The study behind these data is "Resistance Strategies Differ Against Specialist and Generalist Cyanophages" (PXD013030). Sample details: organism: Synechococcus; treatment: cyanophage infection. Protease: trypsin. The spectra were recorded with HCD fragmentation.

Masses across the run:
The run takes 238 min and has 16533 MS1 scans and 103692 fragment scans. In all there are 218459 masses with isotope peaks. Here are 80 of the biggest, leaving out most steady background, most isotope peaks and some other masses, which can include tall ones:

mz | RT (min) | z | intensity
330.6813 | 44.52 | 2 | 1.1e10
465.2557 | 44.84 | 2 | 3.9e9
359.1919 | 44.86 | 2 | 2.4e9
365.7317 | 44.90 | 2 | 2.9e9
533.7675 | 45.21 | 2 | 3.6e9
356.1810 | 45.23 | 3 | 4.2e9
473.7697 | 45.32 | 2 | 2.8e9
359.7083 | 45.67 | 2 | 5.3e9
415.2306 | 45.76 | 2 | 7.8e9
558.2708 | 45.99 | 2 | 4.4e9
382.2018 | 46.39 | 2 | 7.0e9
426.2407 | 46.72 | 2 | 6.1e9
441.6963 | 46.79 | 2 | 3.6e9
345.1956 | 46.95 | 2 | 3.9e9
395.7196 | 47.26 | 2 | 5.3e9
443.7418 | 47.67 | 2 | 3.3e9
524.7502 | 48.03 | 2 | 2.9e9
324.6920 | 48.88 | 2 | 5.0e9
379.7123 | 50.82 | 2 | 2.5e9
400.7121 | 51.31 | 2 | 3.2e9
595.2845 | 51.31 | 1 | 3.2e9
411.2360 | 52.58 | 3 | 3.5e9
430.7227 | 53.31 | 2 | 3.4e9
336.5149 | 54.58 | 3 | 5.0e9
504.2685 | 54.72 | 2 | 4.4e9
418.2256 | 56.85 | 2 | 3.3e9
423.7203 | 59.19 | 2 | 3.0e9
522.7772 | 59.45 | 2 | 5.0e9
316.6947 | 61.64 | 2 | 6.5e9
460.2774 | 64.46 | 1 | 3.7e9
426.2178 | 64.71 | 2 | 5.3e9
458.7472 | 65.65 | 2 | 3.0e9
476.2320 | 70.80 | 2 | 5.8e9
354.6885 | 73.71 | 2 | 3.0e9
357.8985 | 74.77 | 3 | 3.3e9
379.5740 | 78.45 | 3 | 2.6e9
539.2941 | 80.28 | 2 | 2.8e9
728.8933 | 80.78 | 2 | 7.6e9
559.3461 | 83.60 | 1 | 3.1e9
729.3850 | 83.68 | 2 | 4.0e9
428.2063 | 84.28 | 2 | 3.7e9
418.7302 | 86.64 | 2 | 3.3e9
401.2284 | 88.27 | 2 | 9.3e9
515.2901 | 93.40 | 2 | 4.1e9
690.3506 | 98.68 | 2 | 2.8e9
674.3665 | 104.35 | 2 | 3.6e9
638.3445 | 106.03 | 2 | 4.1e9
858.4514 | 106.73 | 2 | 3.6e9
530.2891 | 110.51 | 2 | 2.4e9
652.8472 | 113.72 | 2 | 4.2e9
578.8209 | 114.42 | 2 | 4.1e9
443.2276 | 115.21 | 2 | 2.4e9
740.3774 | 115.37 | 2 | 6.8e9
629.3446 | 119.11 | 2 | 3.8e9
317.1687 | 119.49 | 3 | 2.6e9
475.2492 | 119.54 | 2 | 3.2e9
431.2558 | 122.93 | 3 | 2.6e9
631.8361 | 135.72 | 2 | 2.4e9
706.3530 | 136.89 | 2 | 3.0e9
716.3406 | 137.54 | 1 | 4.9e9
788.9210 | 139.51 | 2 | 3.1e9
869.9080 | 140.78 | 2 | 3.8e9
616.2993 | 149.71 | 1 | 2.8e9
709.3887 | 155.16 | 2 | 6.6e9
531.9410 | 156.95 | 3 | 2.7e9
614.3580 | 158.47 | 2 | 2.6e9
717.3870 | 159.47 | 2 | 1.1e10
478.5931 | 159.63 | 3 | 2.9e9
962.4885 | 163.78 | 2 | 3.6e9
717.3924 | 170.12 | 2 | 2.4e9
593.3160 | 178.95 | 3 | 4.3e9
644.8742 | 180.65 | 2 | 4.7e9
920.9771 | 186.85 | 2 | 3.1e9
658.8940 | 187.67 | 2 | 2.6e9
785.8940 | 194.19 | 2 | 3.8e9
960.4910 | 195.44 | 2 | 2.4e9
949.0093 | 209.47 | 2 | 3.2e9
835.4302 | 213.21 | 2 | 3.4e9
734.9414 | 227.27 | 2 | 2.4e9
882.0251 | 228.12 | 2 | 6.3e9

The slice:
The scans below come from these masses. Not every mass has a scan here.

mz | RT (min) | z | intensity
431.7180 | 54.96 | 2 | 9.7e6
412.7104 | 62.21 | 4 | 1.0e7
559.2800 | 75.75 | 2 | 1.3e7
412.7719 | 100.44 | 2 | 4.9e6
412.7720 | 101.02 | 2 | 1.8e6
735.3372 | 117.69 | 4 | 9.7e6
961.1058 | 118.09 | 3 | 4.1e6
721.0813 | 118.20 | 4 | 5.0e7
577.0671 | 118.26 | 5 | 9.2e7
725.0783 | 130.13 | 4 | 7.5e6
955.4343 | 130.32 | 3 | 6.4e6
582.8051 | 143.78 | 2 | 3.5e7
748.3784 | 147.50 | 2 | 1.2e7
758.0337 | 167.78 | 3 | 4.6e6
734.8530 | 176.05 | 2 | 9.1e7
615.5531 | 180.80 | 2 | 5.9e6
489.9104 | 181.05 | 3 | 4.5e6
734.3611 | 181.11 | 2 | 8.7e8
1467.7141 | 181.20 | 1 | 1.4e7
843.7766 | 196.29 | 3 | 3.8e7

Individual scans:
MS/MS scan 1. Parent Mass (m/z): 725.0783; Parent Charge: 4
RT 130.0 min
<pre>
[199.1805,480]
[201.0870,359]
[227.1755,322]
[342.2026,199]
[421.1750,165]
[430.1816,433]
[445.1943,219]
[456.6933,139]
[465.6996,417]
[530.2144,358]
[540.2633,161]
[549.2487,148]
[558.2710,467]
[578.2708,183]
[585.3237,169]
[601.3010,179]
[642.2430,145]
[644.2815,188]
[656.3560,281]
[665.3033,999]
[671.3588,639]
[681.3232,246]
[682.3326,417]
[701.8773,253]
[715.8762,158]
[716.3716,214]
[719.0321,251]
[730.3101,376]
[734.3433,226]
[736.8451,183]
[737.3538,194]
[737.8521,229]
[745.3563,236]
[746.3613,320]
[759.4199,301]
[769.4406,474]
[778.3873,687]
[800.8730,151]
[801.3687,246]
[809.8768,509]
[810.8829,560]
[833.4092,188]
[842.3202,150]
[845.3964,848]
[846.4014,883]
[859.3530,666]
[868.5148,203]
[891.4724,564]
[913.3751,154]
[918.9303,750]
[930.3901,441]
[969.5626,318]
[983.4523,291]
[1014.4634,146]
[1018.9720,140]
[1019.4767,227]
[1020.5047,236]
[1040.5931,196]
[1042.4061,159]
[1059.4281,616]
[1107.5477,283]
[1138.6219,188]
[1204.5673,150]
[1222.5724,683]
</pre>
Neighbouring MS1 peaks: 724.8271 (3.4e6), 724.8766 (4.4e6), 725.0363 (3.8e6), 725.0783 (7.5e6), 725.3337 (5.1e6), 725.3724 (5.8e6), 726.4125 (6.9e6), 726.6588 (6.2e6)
Fragment assignments: 682.3326: y12(2+), 746.3613: y13(2+) +Q, 810.8829: y14(2+) +E, 846.4014: y15(2+) +A, 730.3101: b7, 859.3530: b8 +E, 430.1816: b8(2+), 930.3901: b9 +A, 465.6996: b9(2+), 1059.4281: b10 +E, 530.2144: b10(2+), 737.3538: y13-H2O(2+), 737.8521: y13-NH3(2+), 642.2430: b6-NH3, 842.3202: b8-NH3, 421.1750: b8-H2O(2+), 456.6933: b9-H2O(2+), 1042.4061: b10-NH3
Top hit: QDRDSGAEAEFAEQSSESKEH[Oxidation]AGLFR
Est. probability: 35%

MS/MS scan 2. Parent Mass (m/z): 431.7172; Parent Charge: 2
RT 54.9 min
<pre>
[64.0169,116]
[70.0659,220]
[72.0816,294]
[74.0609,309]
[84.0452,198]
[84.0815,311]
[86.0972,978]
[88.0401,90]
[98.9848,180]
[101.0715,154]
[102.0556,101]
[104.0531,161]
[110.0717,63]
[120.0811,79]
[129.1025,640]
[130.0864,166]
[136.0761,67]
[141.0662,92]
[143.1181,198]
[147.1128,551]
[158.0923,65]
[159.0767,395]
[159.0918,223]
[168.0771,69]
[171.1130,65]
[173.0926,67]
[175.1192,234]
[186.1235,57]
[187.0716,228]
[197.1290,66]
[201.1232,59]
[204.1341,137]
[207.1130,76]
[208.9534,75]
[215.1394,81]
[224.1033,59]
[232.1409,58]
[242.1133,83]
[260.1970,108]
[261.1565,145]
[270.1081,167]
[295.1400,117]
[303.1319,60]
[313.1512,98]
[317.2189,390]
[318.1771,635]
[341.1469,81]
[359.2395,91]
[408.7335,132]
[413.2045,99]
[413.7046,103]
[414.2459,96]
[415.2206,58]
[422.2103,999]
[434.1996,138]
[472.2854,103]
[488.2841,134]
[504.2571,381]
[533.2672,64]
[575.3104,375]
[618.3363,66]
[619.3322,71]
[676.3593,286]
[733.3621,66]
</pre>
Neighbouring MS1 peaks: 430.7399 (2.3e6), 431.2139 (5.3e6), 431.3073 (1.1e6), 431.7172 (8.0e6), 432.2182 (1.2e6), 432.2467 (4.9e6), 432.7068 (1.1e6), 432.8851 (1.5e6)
Fragment assignments: 175.1192: y1 +R, 359.2395: y3 +AI, 488.2841: y4 +E, 575.3104: y5 +S, 676.3593: y6 +T, 187.0716: b2 +DA, 158.0923: y1-NH3, 270.1081: b3-H2O, 88.0401: a1, 159.0767: a2, 74.0609: Imm-T, 84.0452: Imm-E-H2O, 86.0972: Imm-L/I, 102.0556: Imm-E
Top hit: DATSEAIR
Est. probability: 99%

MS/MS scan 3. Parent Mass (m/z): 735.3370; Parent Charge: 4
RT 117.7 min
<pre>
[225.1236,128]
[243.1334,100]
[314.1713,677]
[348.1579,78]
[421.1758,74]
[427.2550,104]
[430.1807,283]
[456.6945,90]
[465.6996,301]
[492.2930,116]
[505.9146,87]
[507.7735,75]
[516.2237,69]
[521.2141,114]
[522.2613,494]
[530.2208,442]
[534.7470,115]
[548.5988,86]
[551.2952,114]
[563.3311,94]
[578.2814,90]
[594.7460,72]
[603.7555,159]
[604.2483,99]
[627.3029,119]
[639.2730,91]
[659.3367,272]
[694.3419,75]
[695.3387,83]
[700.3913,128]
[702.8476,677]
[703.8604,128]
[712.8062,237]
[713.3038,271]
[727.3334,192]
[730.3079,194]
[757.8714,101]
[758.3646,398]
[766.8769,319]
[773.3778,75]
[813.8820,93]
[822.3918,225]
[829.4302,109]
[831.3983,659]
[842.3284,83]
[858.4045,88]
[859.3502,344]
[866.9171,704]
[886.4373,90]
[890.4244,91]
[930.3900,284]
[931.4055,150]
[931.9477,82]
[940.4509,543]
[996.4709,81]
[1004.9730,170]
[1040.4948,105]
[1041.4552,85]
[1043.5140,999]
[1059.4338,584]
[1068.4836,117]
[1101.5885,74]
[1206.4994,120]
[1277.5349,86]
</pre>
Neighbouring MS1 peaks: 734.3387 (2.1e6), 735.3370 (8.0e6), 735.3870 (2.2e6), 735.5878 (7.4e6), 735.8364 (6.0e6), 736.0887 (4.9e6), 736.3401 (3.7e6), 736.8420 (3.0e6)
Fragment assignments: 492.2930: y4, 563.3311: y5 +A, 700.3913: y6 +H, 829.4302: y7 +E, 507.7735: y8(2+) +K[Carbamidomethyl], 1101.5885: y9 +S, 551.2952: y9(2+), 659.3367: y11(2+) +SE, 702.8476: y12(2+) +S, 766.8769: y13(2+) +Q, 831.3983: y14(2+) +E, 866.9171: y15(2+) +A, 578.2814: y15(3+), 940.4509: y16(2+) +F, 627.3029: y16(3+), 1004.9730: y17(2+) +E, 1040.4948: y18(2+) +A, 730.3079: b7, 859.3502: b8 +E, 430.1807: b8(2+), 930.3900: b9 +A, 465.6996: b9(2+), 1059.4338: b10 +E, 530.2208: b10(2+), 1206.4994: b11 +F, 603.7555: b11(2+), 1277.5349: b12 +A, 639.2730: b12(2+), 757.8714: y13-H2O(2+), 758.3646: y13-NH3(2+), 822.3918: y14-H2O(2+), 858.4045: y15-NH3(2+), 842.3284: b8-NH3, 421.1758: b8-H2O(2+), 456.6945: b9-H2O(2+), 521.2141: b10-H2O(2+), 594.7460: b11-H2O(2+), 348.1579: int AEF
Top hit: QDRDSGAEAEFAEQSSESK[Carbamidomethyl]EHAGLFR
Est. probability: 70%

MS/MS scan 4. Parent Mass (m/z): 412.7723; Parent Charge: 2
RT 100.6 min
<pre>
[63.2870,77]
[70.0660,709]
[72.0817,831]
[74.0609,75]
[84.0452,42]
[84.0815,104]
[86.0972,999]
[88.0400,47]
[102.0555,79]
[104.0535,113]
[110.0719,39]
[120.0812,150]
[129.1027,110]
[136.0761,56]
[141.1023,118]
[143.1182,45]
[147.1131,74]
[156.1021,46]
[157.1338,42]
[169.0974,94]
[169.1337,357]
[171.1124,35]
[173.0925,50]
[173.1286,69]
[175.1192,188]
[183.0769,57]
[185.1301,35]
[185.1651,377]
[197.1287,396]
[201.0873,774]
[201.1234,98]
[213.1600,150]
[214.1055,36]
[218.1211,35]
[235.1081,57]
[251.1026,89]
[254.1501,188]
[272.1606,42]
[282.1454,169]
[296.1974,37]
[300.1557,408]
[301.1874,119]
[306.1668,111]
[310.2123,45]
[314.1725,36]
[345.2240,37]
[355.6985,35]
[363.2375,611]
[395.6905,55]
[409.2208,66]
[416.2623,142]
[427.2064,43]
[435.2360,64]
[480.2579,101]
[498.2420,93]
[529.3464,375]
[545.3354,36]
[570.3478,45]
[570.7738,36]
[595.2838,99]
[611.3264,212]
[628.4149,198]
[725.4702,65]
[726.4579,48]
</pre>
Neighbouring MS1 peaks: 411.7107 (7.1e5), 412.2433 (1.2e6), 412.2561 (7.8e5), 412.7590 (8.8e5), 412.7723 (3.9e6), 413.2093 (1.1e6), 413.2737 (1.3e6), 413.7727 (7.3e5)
Fragment assignments: 175.1192: y1 +R, 345.2240: y3 +AV, 416.2623: y4 +A, 529.3464: y5 +I, 628.4149: y6 +V, 725.4702: y7 +P, 363.2375: y7(2+), 197.1287: b2 +VP, 296.1974: b3 +V, 169.1337: a2, 143.1182: int AV-CO, 157.1338: int IA-CO, 171.1124: int AV, 185.1301: int IA, 185.1651: int VI-CO, 213.1600: int VI, 310.2123: int PVI, 70.0660: Imm-P, 72.0817: Imm-V, 86.0972: Imm-L/I
Top hit: VPVIAAVR
Est. probability: 99%

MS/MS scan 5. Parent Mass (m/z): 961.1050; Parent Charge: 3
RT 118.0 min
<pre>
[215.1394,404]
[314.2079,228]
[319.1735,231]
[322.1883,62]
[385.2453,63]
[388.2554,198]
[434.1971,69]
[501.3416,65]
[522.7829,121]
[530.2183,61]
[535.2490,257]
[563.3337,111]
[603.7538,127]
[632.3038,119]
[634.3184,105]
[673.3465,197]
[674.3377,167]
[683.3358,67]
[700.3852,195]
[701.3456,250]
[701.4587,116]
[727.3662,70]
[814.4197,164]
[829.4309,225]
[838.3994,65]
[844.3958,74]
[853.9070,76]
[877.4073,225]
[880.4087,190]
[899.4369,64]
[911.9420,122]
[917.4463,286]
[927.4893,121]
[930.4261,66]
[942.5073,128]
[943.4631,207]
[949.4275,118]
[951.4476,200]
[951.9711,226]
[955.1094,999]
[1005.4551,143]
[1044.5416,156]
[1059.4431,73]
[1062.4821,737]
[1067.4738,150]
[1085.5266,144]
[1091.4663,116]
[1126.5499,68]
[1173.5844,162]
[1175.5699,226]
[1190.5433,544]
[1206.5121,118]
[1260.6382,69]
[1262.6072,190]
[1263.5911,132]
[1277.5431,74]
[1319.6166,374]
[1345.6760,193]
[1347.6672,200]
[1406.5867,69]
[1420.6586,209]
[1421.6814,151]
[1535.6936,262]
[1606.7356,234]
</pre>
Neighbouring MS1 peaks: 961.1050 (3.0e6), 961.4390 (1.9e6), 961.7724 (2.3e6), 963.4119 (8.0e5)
Fragment assignments: 322.1883: y2 +FR, 563.3337: y5 +AGL, 700.3852: y6 +H, 829.4309: y7 +E, 522.7829: y9(2+) +SK, 1173.5844: y10 +E, 1260.6382: y11 +S, 1347.6672: y12 +S, 674.3377: y12(2+), 838.3994: y15(2+) +AEQ, 911.9420: y16(2+) +F, 1319.6166: y24(2+), 1059.4431: b10, 530.2183: b10(2+), 1206.5121: b11 +F, 603.7538: b11(2+), 1277.5431: b12 +A, 1406.5867: b13 +E, 1091.4663: b20(2+), 955.1094: precursor-H2O(3+)
Top hit: QDRDSGAEAEFAEQSSESKEHAGLFR
Est. probability: 99%

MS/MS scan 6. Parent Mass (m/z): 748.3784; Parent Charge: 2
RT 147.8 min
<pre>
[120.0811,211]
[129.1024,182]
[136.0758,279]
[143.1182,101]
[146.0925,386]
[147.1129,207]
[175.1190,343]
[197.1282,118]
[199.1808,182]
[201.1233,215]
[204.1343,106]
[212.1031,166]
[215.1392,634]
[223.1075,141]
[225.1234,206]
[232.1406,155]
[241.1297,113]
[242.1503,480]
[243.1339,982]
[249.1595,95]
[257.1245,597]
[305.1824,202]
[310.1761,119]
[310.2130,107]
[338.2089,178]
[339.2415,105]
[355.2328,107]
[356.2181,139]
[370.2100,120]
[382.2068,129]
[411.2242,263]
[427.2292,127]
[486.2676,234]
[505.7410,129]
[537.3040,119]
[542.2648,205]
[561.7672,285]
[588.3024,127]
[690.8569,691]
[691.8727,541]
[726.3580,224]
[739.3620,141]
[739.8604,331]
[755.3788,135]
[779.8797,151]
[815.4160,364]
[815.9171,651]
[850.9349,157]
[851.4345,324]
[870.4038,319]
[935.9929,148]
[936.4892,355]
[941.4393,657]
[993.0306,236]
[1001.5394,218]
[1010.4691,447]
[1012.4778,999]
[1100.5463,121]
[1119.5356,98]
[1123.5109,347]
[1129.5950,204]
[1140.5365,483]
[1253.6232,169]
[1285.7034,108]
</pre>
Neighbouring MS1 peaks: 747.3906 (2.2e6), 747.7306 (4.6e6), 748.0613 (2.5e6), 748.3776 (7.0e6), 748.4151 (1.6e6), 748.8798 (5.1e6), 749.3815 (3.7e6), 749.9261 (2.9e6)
Fragment assignments: 147.1129: y1 +K, 310.1761: y2 +Y, 411.2242: y3 +T, 542.2648: y4 +M, 755.3788: y6 +NV, 870.4038: y7 +D, 941.4393: y8 +A, 1012.4778: y9 +A, 1140.5365: y10 +Q, 1253.6232: y11 +I, 243.1339: b2 +EL, 356.2181: b3 +I, 129.1024: y1-H2O, 1123.5109: y10-NH3, 561.7672: y10-H2O(2+), 225.1234: b2-H2O, 338.2089: b3-H2O, 537.3040: b5-H2O, 215.1392: a2, 739.8604: precursor-NH3(2+), 242.1503: int IQ, 355.2328: int LIQ, 136.0758: Imm-Y
Top hit: ELIQAADNVMTYK
Est. probability: 99%

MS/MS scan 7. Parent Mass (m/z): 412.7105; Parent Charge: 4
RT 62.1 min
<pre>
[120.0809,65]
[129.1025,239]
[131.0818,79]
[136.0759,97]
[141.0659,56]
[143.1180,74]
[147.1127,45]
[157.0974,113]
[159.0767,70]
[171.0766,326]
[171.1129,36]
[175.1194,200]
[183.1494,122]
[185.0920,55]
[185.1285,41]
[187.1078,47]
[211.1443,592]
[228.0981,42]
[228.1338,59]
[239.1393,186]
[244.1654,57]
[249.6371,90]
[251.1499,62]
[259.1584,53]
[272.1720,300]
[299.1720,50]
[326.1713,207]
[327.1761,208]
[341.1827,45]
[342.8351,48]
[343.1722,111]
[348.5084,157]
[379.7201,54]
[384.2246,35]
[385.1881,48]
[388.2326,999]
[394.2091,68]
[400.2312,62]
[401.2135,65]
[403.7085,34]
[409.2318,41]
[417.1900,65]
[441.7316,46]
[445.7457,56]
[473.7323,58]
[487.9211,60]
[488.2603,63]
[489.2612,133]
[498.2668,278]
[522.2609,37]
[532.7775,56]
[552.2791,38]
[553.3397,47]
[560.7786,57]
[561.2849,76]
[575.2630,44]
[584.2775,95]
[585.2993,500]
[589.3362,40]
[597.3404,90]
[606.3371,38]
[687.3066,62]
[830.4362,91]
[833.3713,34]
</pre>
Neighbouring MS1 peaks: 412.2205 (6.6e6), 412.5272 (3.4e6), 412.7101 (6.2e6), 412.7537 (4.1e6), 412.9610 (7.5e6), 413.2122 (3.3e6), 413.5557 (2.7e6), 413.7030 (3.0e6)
Fragment assignments: 175.1194: y1 +R, 388.2326: y6(2+), 259.1584: y6(3+), 445.7457: y7(2+) +D, 489.2612: y8(2+) +S, 532.7775: y9(2+) +S, 561.2849: y10(2+) +G, 487.9211: y13(3+) +RPS, 343.1722: b3 +GER, 584.2775: b6 +PSG, 379.7201: y6-NH3(2+), 552.2791: y10-H2O(2+), 159.0767: a2, 136.0759: Imm-Y, 488.2603: y13(3+) M+1
Top hit: GERPSGSSDPYALRR
Est. probability: 99%

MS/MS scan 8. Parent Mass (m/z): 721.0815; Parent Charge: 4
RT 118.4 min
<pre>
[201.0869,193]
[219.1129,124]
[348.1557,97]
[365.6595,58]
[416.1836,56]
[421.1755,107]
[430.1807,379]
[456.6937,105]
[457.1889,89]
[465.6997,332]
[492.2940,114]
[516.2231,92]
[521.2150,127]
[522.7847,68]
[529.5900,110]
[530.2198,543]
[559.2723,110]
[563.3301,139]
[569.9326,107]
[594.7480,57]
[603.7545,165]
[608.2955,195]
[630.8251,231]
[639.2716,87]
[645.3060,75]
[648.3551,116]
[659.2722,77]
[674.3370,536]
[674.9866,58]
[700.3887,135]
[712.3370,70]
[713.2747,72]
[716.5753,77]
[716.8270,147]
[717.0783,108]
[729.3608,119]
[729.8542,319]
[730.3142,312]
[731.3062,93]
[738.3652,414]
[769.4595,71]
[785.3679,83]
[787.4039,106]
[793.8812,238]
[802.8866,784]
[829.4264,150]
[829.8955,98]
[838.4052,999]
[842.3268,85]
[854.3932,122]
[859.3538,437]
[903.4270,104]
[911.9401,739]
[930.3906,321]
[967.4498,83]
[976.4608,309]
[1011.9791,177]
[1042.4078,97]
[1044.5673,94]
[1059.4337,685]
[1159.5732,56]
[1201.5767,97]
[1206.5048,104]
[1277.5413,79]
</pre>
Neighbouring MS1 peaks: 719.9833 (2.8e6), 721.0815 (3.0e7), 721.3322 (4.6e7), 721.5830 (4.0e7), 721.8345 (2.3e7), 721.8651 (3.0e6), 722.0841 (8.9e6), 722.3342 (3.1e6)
Same neutral mass as scan 5, in a different charge state and at about the same time. Shared peaks include that scan's b12, y5, y6, y7, y9(2+), y12(2+), y15(2+) and y16(2+).
Fragment assignments: 492.2940: y4, 563.3301: y5 +A, 700.3887: y6 +H, 829.4264: y7 +E, 1044.5673: y9 +SK, 522.7847: y9(2+), 630.8251: y11(2+) +SE, 674.3370: y12(2+) +S, 738.3652: y13(2+) +Q, 802.8866: y14(2+) +E, 838.4052: y15(2+) +A, 559.2723: y15(3+), 911.9401: y16(2+) +F, 608.2955: y16(3+), 976.4608: y17(2+) +E, 1011.9791: y18(2+) +A, 674.9866: y18(3+), 659.2722: b6, 730.3142: b7 +A, 365.6595: b7(2+), 859.3538: b8 +E, 430.1807: b8(2+), 930.3906: b9 +A, 465.6997: b9(2+), 1059.4337: b10 +E, 530.2198: b10(2+), 1206.5048: b11 +F, 603.7545: b11(2+), 1277.5413: b12 +A, 639.2716: b12(2+), 729.3608: y13-H2O(2+), 729.8542: y13-NH3(2+), 793.8812: y14-H2O(2+), 829.8955: y15-NH3(2+), 903.4270: y16-NH3(2+), 967.4498: y17-H2O(2+), 842.3268: b8-NH3, 421.1755: b8-H2O(2+), 456.6937: b9-H2O(2+), 457.1889: b9-NH3(2+), 1042.4078: b10-NH3, 521.2150: b10-H2O(2+), 594.7480: b11-H2O(2+), 716.5753: precursor-H2O(4+), 716.8270: precursor-NH3(4+), 201.0869: int AE, 219.1129: int FA, 348.1557: int AEF, 717.0783: precursor-NH3(4+) M+1
Top hit: QDRDSGAEAEFAEQSSESKEHAGLFR
Est. probability: 98%

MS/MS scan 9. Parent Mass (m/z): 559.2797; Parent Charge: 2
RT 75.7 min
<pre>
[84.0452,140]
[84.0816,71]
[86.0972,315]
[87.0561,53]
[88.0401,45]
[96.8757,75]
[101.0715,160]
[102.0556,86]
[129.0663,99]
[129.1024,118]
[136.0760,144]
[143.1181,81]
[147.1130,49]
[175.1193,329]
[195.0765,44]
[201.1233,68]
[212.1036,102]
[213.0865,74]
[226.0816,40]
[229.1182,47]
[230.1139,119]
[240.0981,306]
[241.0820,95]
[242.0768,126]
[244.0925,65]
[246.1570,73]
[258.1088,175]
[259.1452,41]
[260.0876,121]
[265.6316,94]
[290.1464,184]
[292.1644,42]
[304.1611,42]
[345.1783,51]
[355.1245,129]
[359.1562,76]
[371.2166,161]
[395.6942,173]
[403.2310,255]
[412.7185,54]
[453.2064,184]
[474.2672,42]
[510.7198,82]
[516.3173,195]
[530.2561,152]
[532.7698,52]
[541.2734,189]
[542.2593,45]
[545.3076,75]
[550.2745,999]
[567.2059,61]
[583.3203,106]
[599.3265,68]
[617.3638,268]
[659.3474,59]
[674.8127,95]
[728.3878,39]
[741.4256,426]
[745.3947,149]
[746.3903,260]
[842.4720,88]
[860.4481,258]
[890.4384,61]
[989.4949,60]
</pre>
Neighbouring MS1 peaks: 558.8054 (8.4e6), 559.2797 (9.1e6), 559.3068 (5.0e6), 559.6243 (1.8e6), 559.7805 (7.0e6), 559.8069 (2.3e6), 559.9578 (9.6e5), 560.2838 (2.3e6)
Fragment assignments: 175.1193: y1 +R, 290.1464: y2 +D, 403.2310: y3 +I, 516.3173: y4 +L, 617.3638: y5 +T, 860.4481: y7 +NE, 989.4949: y8 +E, 258.1088: b2 +QE, 728.3878: y6-H2O, 240.0981: b2-H2O, 241.0820: b2-NH3, 355.1245: b3-NH3, 101.0715: a1, 230.1139: a2, 550.2745: precursor-H2O(2+), 201.1233: int ID-CO, 226.0816: int EN-H2O, 229.1182: int ID, 244.0925: int EN, 84.0452: Imm-E-H2O, 86.0972: Imm-L/I, 87.0561: Imm-N, 88.0401: Imm-D, 102.0556: Imm-E
Top hit: QENETLIDR
Est. probability: 99%

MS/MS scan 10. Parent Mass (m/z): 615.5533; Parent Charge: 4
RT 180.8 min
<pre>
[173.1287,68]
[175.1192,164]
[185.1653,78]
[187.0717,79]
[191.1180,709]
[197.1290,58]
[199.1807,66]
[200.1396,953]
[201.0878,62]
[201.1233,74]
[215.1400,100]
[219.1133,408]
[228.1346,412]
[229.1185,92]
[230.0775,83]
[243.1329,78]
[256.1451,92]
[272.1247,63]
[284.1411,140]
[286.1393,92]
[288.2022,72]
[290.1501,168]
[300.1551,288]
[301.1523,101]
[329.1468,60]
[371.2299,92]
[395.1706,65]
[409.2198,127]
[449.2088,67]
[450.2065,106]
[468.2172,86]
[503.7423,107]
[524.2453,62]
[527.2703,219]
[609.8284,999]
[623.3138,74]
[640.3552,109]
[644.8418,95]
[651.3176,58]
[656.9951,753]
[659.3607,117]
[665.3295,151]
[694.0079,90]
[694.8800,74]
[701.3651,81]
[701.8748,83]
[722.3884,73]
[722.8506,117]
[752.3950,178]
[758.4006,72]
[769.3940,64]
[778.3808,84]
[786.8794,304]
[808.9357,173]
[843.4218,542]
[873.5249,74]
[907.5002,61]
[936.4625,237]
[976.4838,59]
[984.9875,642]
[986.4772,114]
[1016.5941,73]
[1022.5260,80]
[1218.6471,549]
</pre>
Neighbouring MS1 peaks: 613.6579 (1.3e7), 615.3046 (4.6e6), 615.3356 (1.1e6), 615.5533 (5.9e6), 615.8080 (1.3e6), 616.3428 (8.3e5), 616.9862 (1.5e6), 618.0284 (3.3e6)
Fragment assignments: 175.1192: y1 +R, 527.2703: y4 +SQH, 640.3552: y5 +I, 769.3940: y6 +E, 722.8506: y11(2+), 786.8794: y12(2+) +Q, 843.4218: y13(2+) +L, 936.4625: y14(2+) +W, 984.9875: y15(2+) +P, 656.9951: y15(3+), 219.1133: b2 +AF, 290.1501: b3 +A, 976.4838: y15-NH3(2+), 191.1180: a2, 173.1287: int IS-CO, 201.0878: int AE, 201.1233: int IS, 215.1400: int EI-CO, 243.1329: int EI, 256.1451: int PW-CO, 272.1247: int AAE, 284.1411: int PW
Top hit: AFAAEPWLQDRFEQEISQHR via the M+1 peak
Est. probability: 99%

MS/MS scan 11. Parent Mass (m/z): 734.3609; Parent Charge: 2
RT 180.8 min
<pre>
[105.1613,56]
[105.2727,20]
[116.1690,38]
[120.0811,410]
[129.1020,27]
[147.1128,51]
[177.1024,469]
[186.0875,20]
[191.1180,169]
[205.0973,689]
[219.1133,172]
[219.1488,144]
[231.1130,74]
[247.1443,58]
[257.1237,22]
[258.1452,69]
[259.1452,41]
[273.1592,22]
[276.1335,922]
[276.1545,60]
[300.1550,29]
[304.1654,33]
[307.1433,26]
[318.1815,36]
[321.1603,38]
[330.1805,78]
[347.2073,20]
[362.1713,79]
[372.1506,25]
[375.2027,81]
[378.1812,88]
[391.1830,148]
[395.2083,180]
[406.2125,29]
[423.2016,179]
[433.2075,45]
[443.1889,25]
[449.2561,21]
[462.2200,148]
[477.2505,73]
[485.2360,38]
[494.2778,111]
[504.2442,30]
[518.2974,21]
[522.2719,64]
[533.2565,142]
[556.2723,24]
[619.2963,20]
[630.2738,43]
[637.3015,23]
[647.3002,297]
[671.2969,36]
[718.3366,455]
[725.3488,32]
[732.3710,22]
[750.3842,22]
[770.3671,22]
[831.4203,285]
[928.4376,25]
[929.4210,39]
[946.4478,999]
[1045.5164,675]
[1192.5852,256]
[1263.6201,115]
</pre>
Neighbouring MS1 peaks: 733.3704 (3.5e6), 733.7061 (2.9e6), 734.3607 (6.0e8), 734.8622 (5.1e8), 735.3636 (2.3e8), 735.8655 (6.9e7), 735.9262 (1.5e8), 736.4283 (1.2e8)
Fragment assignments: 147.1128: y1 +K, 276.1545: y2 +E, 391.1830: y3 +D, 462.2200: y4 +A, 533.2565: y5 +A, 647.3002: y6 +N, 718.3366: y7 +A, 831.4203: y8 +L, 946.4478: y9 +D, 1045.5164: y10 +V, 1263.6201: y12 +AF, 205.0973: b2 +GF, 276.1335: b3 +A, 423.2016: b4 +F, 522.2719: b5 +V, 637.3015: b6 +D, 750.3842: b7 +L, 129.1020: y1-H2O, 258.1452: y2-H2O, 630.2738: y6-NH3, 928.4376: y9-H2O, 929.4210: y9-NH3, 732.3710: b7-H2O, 177.1024: a2, 395.2083: a4, 494.2778: a5, 725.3488: precursor-H2O(2+), 186.0875: int AN, 191.1180: int FA-CO, 219.1133: int FA, 219.1488: int FV-CO, 247.1443: int FV, 257.1237: int ANA, 300.1550: int DLA, 318.1815: int AFV, 362.1713: int FVD, 372.1506: int NAAD, 433.2075: int AFVD, 120.0811: Imm-F
Top hit: GFAFVDLANAADEK
Est. probability: 99%

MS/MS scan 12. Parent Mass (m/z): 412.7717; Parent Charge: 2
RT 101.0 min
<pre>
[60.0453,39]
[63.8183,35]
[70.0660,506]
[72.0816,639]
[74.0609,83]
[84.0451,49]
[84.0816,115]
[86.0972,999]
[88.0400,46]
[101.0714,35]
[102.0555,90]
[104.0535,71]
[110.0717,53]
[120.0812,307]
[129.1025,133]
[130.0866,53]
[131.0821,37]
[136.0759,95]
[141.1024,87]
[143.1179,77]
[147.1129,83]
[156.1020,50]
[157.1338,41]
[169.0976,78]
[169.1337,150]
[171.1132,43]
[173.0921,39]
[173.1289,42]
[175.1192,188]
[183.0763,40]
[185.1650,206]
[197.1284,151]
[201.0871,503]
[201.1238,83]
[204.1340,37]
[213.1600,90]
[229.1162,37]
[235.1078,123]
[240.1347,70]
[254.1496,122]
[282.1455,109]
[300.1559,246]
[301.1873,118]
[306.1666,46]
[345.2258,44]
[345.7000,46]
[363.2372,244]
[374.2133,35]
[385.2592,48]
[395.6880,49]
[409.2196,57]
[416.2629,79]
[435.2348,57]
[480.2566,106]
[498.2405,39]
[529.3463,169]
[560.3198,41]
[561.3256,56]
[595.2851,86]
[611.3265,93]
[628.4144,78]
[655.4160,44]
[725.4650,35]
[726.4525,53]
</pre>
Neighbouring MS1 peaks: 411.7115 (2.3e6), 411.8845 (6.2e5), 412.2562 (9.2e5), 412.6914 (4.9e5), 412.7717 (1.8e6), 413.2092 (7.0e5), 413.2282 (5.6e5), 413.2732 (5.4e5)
The same precursor as scan 4 and at about the same time. Shared peaks include that scan's b2, y1, y3, y4, y5, y6, y7 and y7(2+).
Fragment assignments: 175.1192: y1 +R, 345.2258: y3 +AV, 416.2629: y4 +A, 529.3463: y5 +I, 628.4144: y6 +V, 725.4650: y7 +P, 363.2372: y7(2+), 197.1284: b2 +VP, 169.1337: a2, 143.1179: int AV-CO, 171.1132: int AV, 185.1650: int VI-CO, 213.1600: int VI, 70.0660: Imm-P, 72.0816: Imm-V, 86.0972: Imm-L/I
Top hit: VPVIAAVR
Est. probability: 99%

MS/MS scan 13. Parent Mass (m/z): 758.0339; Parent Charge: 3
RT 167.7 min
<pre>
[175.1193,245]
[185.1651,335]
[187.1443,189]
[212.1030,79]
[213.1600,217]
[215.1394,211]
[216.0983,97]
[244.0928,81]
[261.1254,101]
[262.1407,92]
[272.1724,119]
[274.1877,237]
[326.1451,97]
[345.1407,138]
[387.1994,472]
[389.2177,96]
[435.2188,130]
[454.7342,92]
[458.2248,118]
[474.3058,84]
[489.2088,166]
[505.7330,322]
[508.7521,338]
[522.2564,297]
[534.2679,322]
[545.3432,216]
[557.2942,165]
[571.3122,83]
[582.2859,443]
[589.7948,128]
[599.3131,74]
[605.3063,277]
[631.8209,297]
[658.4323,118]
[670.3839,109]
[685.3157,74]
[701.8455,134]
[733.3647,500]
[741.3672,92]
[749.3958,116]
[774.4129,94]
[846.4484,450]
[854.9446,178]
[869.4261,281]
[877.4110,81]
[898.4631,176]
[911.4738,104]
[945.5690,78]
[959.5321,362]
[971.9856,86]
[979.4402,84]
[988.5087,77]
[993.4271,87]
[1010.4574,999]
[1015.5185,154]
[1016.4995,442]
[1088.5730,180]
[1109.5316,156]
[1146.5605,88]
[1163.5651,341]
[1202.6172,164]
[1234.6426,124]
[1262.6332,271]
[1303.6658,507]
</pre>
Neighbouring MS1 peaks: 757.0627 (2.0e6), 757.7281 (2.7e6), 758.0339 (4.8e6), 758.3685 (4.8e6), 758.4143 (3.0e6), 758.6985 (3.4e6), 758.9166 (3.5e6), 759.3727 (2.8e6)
Fragment assignments: 262.1407: y2 +KD, 522.2564: y4 +PY, 685.3157: y5 +Y, 1010.4574: y8 +PNN, 505.7330: y8(2+), 1109.5316: y9 +V, 741.3672: b6, 869.4261: b7 +Q, 435.2188: b7(2+), 1016.4995: b8 +F, 508.7521: b8(2+), 1163.5651: b9 +F, 582.2859: b9(2+), 1262.6332: b10 +V, 631.8209: b10(2+), 993.4271: y8-NH3, 1234.6426: a10, 326.1451: int PNN, 389.2177: int PYK, 489.2088: int PNNY
Top hit: RPPFNEQFFVPNNYPYKD
Est. probability: 90%

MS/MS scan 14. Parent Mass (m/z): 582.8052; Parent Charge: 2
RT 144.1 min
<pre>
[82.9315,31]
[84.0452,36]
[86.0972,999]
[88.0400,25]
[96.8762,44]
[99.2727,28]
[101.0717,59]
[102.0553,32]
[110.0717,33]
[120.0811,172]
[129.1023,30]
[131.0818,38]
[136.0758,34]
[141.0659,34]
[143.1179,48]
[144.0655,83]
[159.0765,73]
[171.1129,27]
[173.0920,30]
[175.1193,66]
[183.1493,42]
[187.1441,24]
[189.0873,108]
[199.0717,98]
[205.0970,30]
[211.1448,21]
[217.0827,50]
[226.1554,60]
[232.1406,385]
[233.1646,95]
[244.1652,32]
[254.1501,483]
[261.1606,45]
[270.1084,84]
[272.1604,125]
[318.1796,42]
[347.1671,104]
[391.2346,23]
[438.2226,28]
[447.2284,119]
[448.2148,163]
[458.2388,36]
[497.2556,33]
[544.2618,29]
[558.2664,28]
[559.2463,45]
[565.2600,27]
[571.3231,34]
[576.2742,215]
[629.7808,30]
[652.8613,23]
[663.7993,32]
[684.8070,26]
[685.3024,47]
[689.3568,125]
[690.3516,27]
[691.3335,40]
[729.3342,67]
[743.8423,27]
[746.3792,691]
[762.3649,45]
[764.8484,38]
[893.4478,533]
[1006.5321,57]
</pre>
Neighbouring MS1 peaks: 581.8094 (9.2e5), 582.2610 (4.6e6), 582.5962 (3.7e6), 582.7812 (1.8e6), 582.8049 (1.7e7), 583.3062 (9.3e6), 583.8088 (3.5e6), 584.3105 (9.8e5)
Fragment assignments: 175.1193: y1 +R, 232.1406: y2 +G, 347.1671: y3 +N[Deamidated], 448.2148: y4 +T, 576.2742: y5 +Q, 689.3568: y6 +L, 746.3792: y7 +G, 893.4478: y8 +F, 447.2284: y8(2+), 1006.5321: y9 +I, 159.0765: b2 +GT, 272.1604: b3 +I, 558.2664: y5-H2O, 559.2463: y5-NH3, 438.2226: y8-H2O(2+), 141.0659: b2-H2O, 254.1501: b3-H2O, 458.2388: b5-H2O, 571.3231: b6-H2O, 131.0818: a2, 244.1652: a3, 143.1179: int GL-CO, 171.1129: int GL, 189.0873: int TN[Deamidated]-CO, 199.0717: int TN[Deamidated]-H2O, 205.0970: int FG, 217.0827: int TN[Deamidated], 233.1646: int IF-CO, 261.1606: int IF, 318.1796: int IFG, 84.0452: Imm-Q-NH3, 86.0972: Imm-L/I, 101.0717: Imm-Q, 120.0811: Imm-F
Top hit: GTIFGLQTN[Deamidated]GR
Est. probability: 99%

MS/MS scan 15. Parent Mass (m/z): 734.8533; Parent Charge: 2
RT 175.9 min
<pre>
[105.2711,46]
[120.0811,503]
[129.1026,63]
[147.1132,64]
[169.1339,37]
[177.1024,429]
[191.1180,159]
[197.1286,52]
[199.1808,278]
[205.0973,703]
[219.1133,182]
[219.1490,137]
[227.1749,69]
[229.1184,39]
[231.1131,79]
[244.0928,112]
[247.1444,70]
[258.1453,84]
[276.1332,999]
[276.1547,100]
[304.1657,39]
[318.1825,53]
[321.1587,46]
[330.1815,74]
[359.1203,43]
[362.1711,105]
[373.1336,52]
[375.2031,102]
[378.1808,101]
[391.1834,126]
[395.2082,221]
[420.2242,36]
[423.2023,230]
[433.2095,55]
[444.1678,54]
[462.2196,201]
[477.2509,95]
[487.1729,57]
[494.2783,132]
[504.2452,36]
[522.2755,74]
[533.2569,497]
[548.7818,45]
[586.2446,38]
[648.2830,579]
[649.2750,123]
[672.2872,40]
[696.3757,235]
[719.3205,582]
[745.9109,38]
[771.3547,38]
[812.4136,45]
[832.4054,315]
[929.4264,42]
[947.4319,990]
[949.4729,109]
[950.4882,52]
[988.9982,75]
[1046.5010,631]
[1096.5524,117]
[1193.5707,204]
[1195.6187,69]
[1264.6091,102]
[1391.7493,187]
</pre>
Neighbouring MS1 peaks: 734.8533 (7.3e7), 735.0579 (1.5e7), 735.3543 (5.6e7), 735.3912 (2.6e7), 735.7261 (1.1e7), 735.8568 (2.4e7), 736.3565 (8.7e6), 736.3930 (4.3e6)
Relative to scan 11, the neutral mass is about 0.98 Da heavier. Shared peaks include scan 11's b3, b4, b5, y1, y2, y3, y4 and y5. Moved by the same mass: scan 11's y6 to 648.2830, y7 to 719.3205, y8 to 832.4054, y9 to 947.4319, y10 to 1046.5010.
Fragment assignments: 147.1132: y1 +K, 276.1547: y2 +E, 391.1834: y3 +D, 462.2196: y4 +A, 533.2569: y5 +A, 648.2830: y6 +N[Deamidated], 719.3205: y7 +A, 832.4054: y8 +L, 947.4319: y9 +D, 1046.5010: y10 +V, 1264.6091: y12 +AF, 205.0973: b2 +GF, 276.1332: b3 +A, 423.2023: b4 +F, 522.2755: b5 +V, 129.1026: y1-H2O, 258.1453: y2-H2O, 929.4264: y9-H2O, 177.1024: a2, 395.2082: a4, 494.2783: a5, 191.1180: int FA-CO, 219.1133: int FA, 219.1490: int FV-CO, 229.1184: int DL, 247.1444: int FV, 318.1825: int AFV, 362.1711: int FVD, 373.1336: int N[Deamidated]AAD, 433.2095: int AFVD, 120.0811: Imm-F
Top hit: GFAFVDLAN[Deamidated]AADEK
Est. probability: 99%

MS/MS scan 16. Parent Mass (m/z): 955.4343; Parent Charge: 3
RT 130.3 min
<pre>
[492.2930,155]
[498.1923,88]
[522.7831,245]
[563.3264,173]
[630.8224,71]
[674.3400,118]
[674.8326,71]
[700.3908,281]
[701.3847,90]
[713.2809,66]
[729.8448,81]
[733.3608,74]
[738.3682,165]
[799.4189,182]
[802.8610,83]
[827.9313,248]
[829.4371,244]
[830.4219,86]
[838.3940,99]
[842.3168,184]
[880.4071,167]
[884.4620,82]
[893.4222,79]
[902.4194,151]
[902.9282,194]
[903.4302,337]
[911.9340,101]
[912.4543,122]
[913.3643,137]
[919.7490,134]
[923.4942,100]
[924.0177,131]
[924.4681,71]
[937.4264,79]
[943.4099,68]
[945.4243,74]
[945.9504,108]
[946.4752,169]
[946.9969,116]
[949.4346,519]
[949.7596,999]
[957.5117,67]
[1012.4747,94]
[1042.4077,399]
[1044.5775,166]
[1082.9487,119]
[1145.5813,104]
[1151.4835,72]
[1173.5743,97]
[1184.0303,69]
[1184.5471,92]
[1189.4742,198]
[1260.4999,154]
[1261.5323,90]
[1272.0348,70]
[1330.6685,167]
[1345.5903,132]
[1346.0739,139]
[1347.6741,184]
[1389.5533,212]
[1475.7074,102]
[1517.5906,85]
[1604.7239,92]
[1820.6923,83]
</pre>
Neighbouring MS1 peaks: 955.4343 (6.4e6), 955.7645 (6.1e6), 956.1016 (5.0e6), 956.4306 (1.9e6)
Relative to scan 5, the neutral mass is about 17.01 Da lighter. Shared peaks include that scan's y5, y6, y7, y9(2+), y12, y12(2+), y15(2+) and y16(2+). Moved by the same mass, divided by the ion's charge: that scan's b10 to 1042.4077, b11 to 1189.4742, b13 to 1389.5533, b20(2+) to 1082.9487.
Fragment assignments: 492.2930: y4, 563.3264: y5 +A, 700.3908: y6 +H, 829.4371: y7 +E, 957.5117: y8 +K, 1044.5775: y9 +S, 522.7831: y9(2+), 630.8224: y11(2+) +SE, 1347.6741: y12 +S, 674.3400: y12(2+), 1475.7074: y13 +Q, 738.3682: y13(2+), 838.3940: y15(2+) +AE, 911.9340: y16(2+) +F, 1184.0303: y22(2+), 498.1923: b4, 713.2809: b7 +SGA, 842.3168: b8 +E, 913.3643: b9 +A, 1042.4077: b10 +E, 1189.4742: b11 +F, 1260.4999: b12 +A, 1389.5533: b13 +E, 1517.5906: b14 +Q, 1820.6923: b17 +SSE, 1082.9487: b20(2+) +SKE, 1151.4835: b21(2+) +H, 1272.0348: b24(2+) +AGL, 1345.5903: b25(2+) +F, 729.8448: y13-NH3(2+), 902.9282: y16-H2O(2+), 903.4302: y16-NH3(2+), 949.4346: precursor-H2O(3+), 949.7596: precursor-NH3(3+)
Top hit: [Gln->pyro-Glu]-QDRDSGAEAEFAEQSSESKEHAGLFR
Est. probability: 99%

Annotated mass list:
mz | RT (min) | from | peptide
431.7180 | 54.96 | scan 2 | DATSEAIR
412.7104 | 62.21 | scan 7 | GERPSGSSDPYALRR
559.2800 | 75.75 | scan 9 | QENETLIDR
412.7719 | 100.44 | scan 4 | VPVIAAVR
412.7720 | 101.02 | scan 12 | VPVIAAVR
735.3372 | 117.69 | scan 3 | QDRDSGAEAEFAEQSSESK[Carbamidomethyl]EHAGLFR (uncertain)
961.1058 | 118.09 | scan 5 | QDRDSGAEAEFAEQSSESKEHAGLFR
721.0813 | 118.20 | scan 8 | QDRDSGAEAEFAEQSSESKEHAGLFR
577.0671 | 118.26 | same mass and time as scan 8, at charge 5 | QDRDSGAEAEFAEQSSESKEHAGLFR
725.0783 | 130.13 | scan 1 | QDRDSGAEAEFAEQSSESKEH[Oxidation]AGLFR (only a guess)
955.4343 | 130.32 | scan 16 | [Gln->pyro-Glu]-QDRDSGAEAEFAEQSSESKEHAGLFR
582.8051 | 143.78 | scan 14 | GTIFGLQTN[Deamidated]GR
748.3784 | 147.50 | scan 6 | ELIQAADNVMTYK
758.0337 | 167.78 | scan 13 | RPPFNEQFFVPNNYPYKD
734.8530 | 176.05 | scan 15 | GFAFVDLAN[Deamidated]AADEK
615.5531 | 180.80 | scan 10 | AFAAEPWLQDRFEQEISQHR via the M+1 peak
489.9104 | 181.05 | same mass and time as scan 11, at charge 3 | GFAFVDLANAADEK
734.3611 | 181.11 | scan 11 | GFAFVDLANAADEK
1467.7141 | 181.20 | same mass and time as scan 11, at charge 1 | GFAFVDLANAADEK
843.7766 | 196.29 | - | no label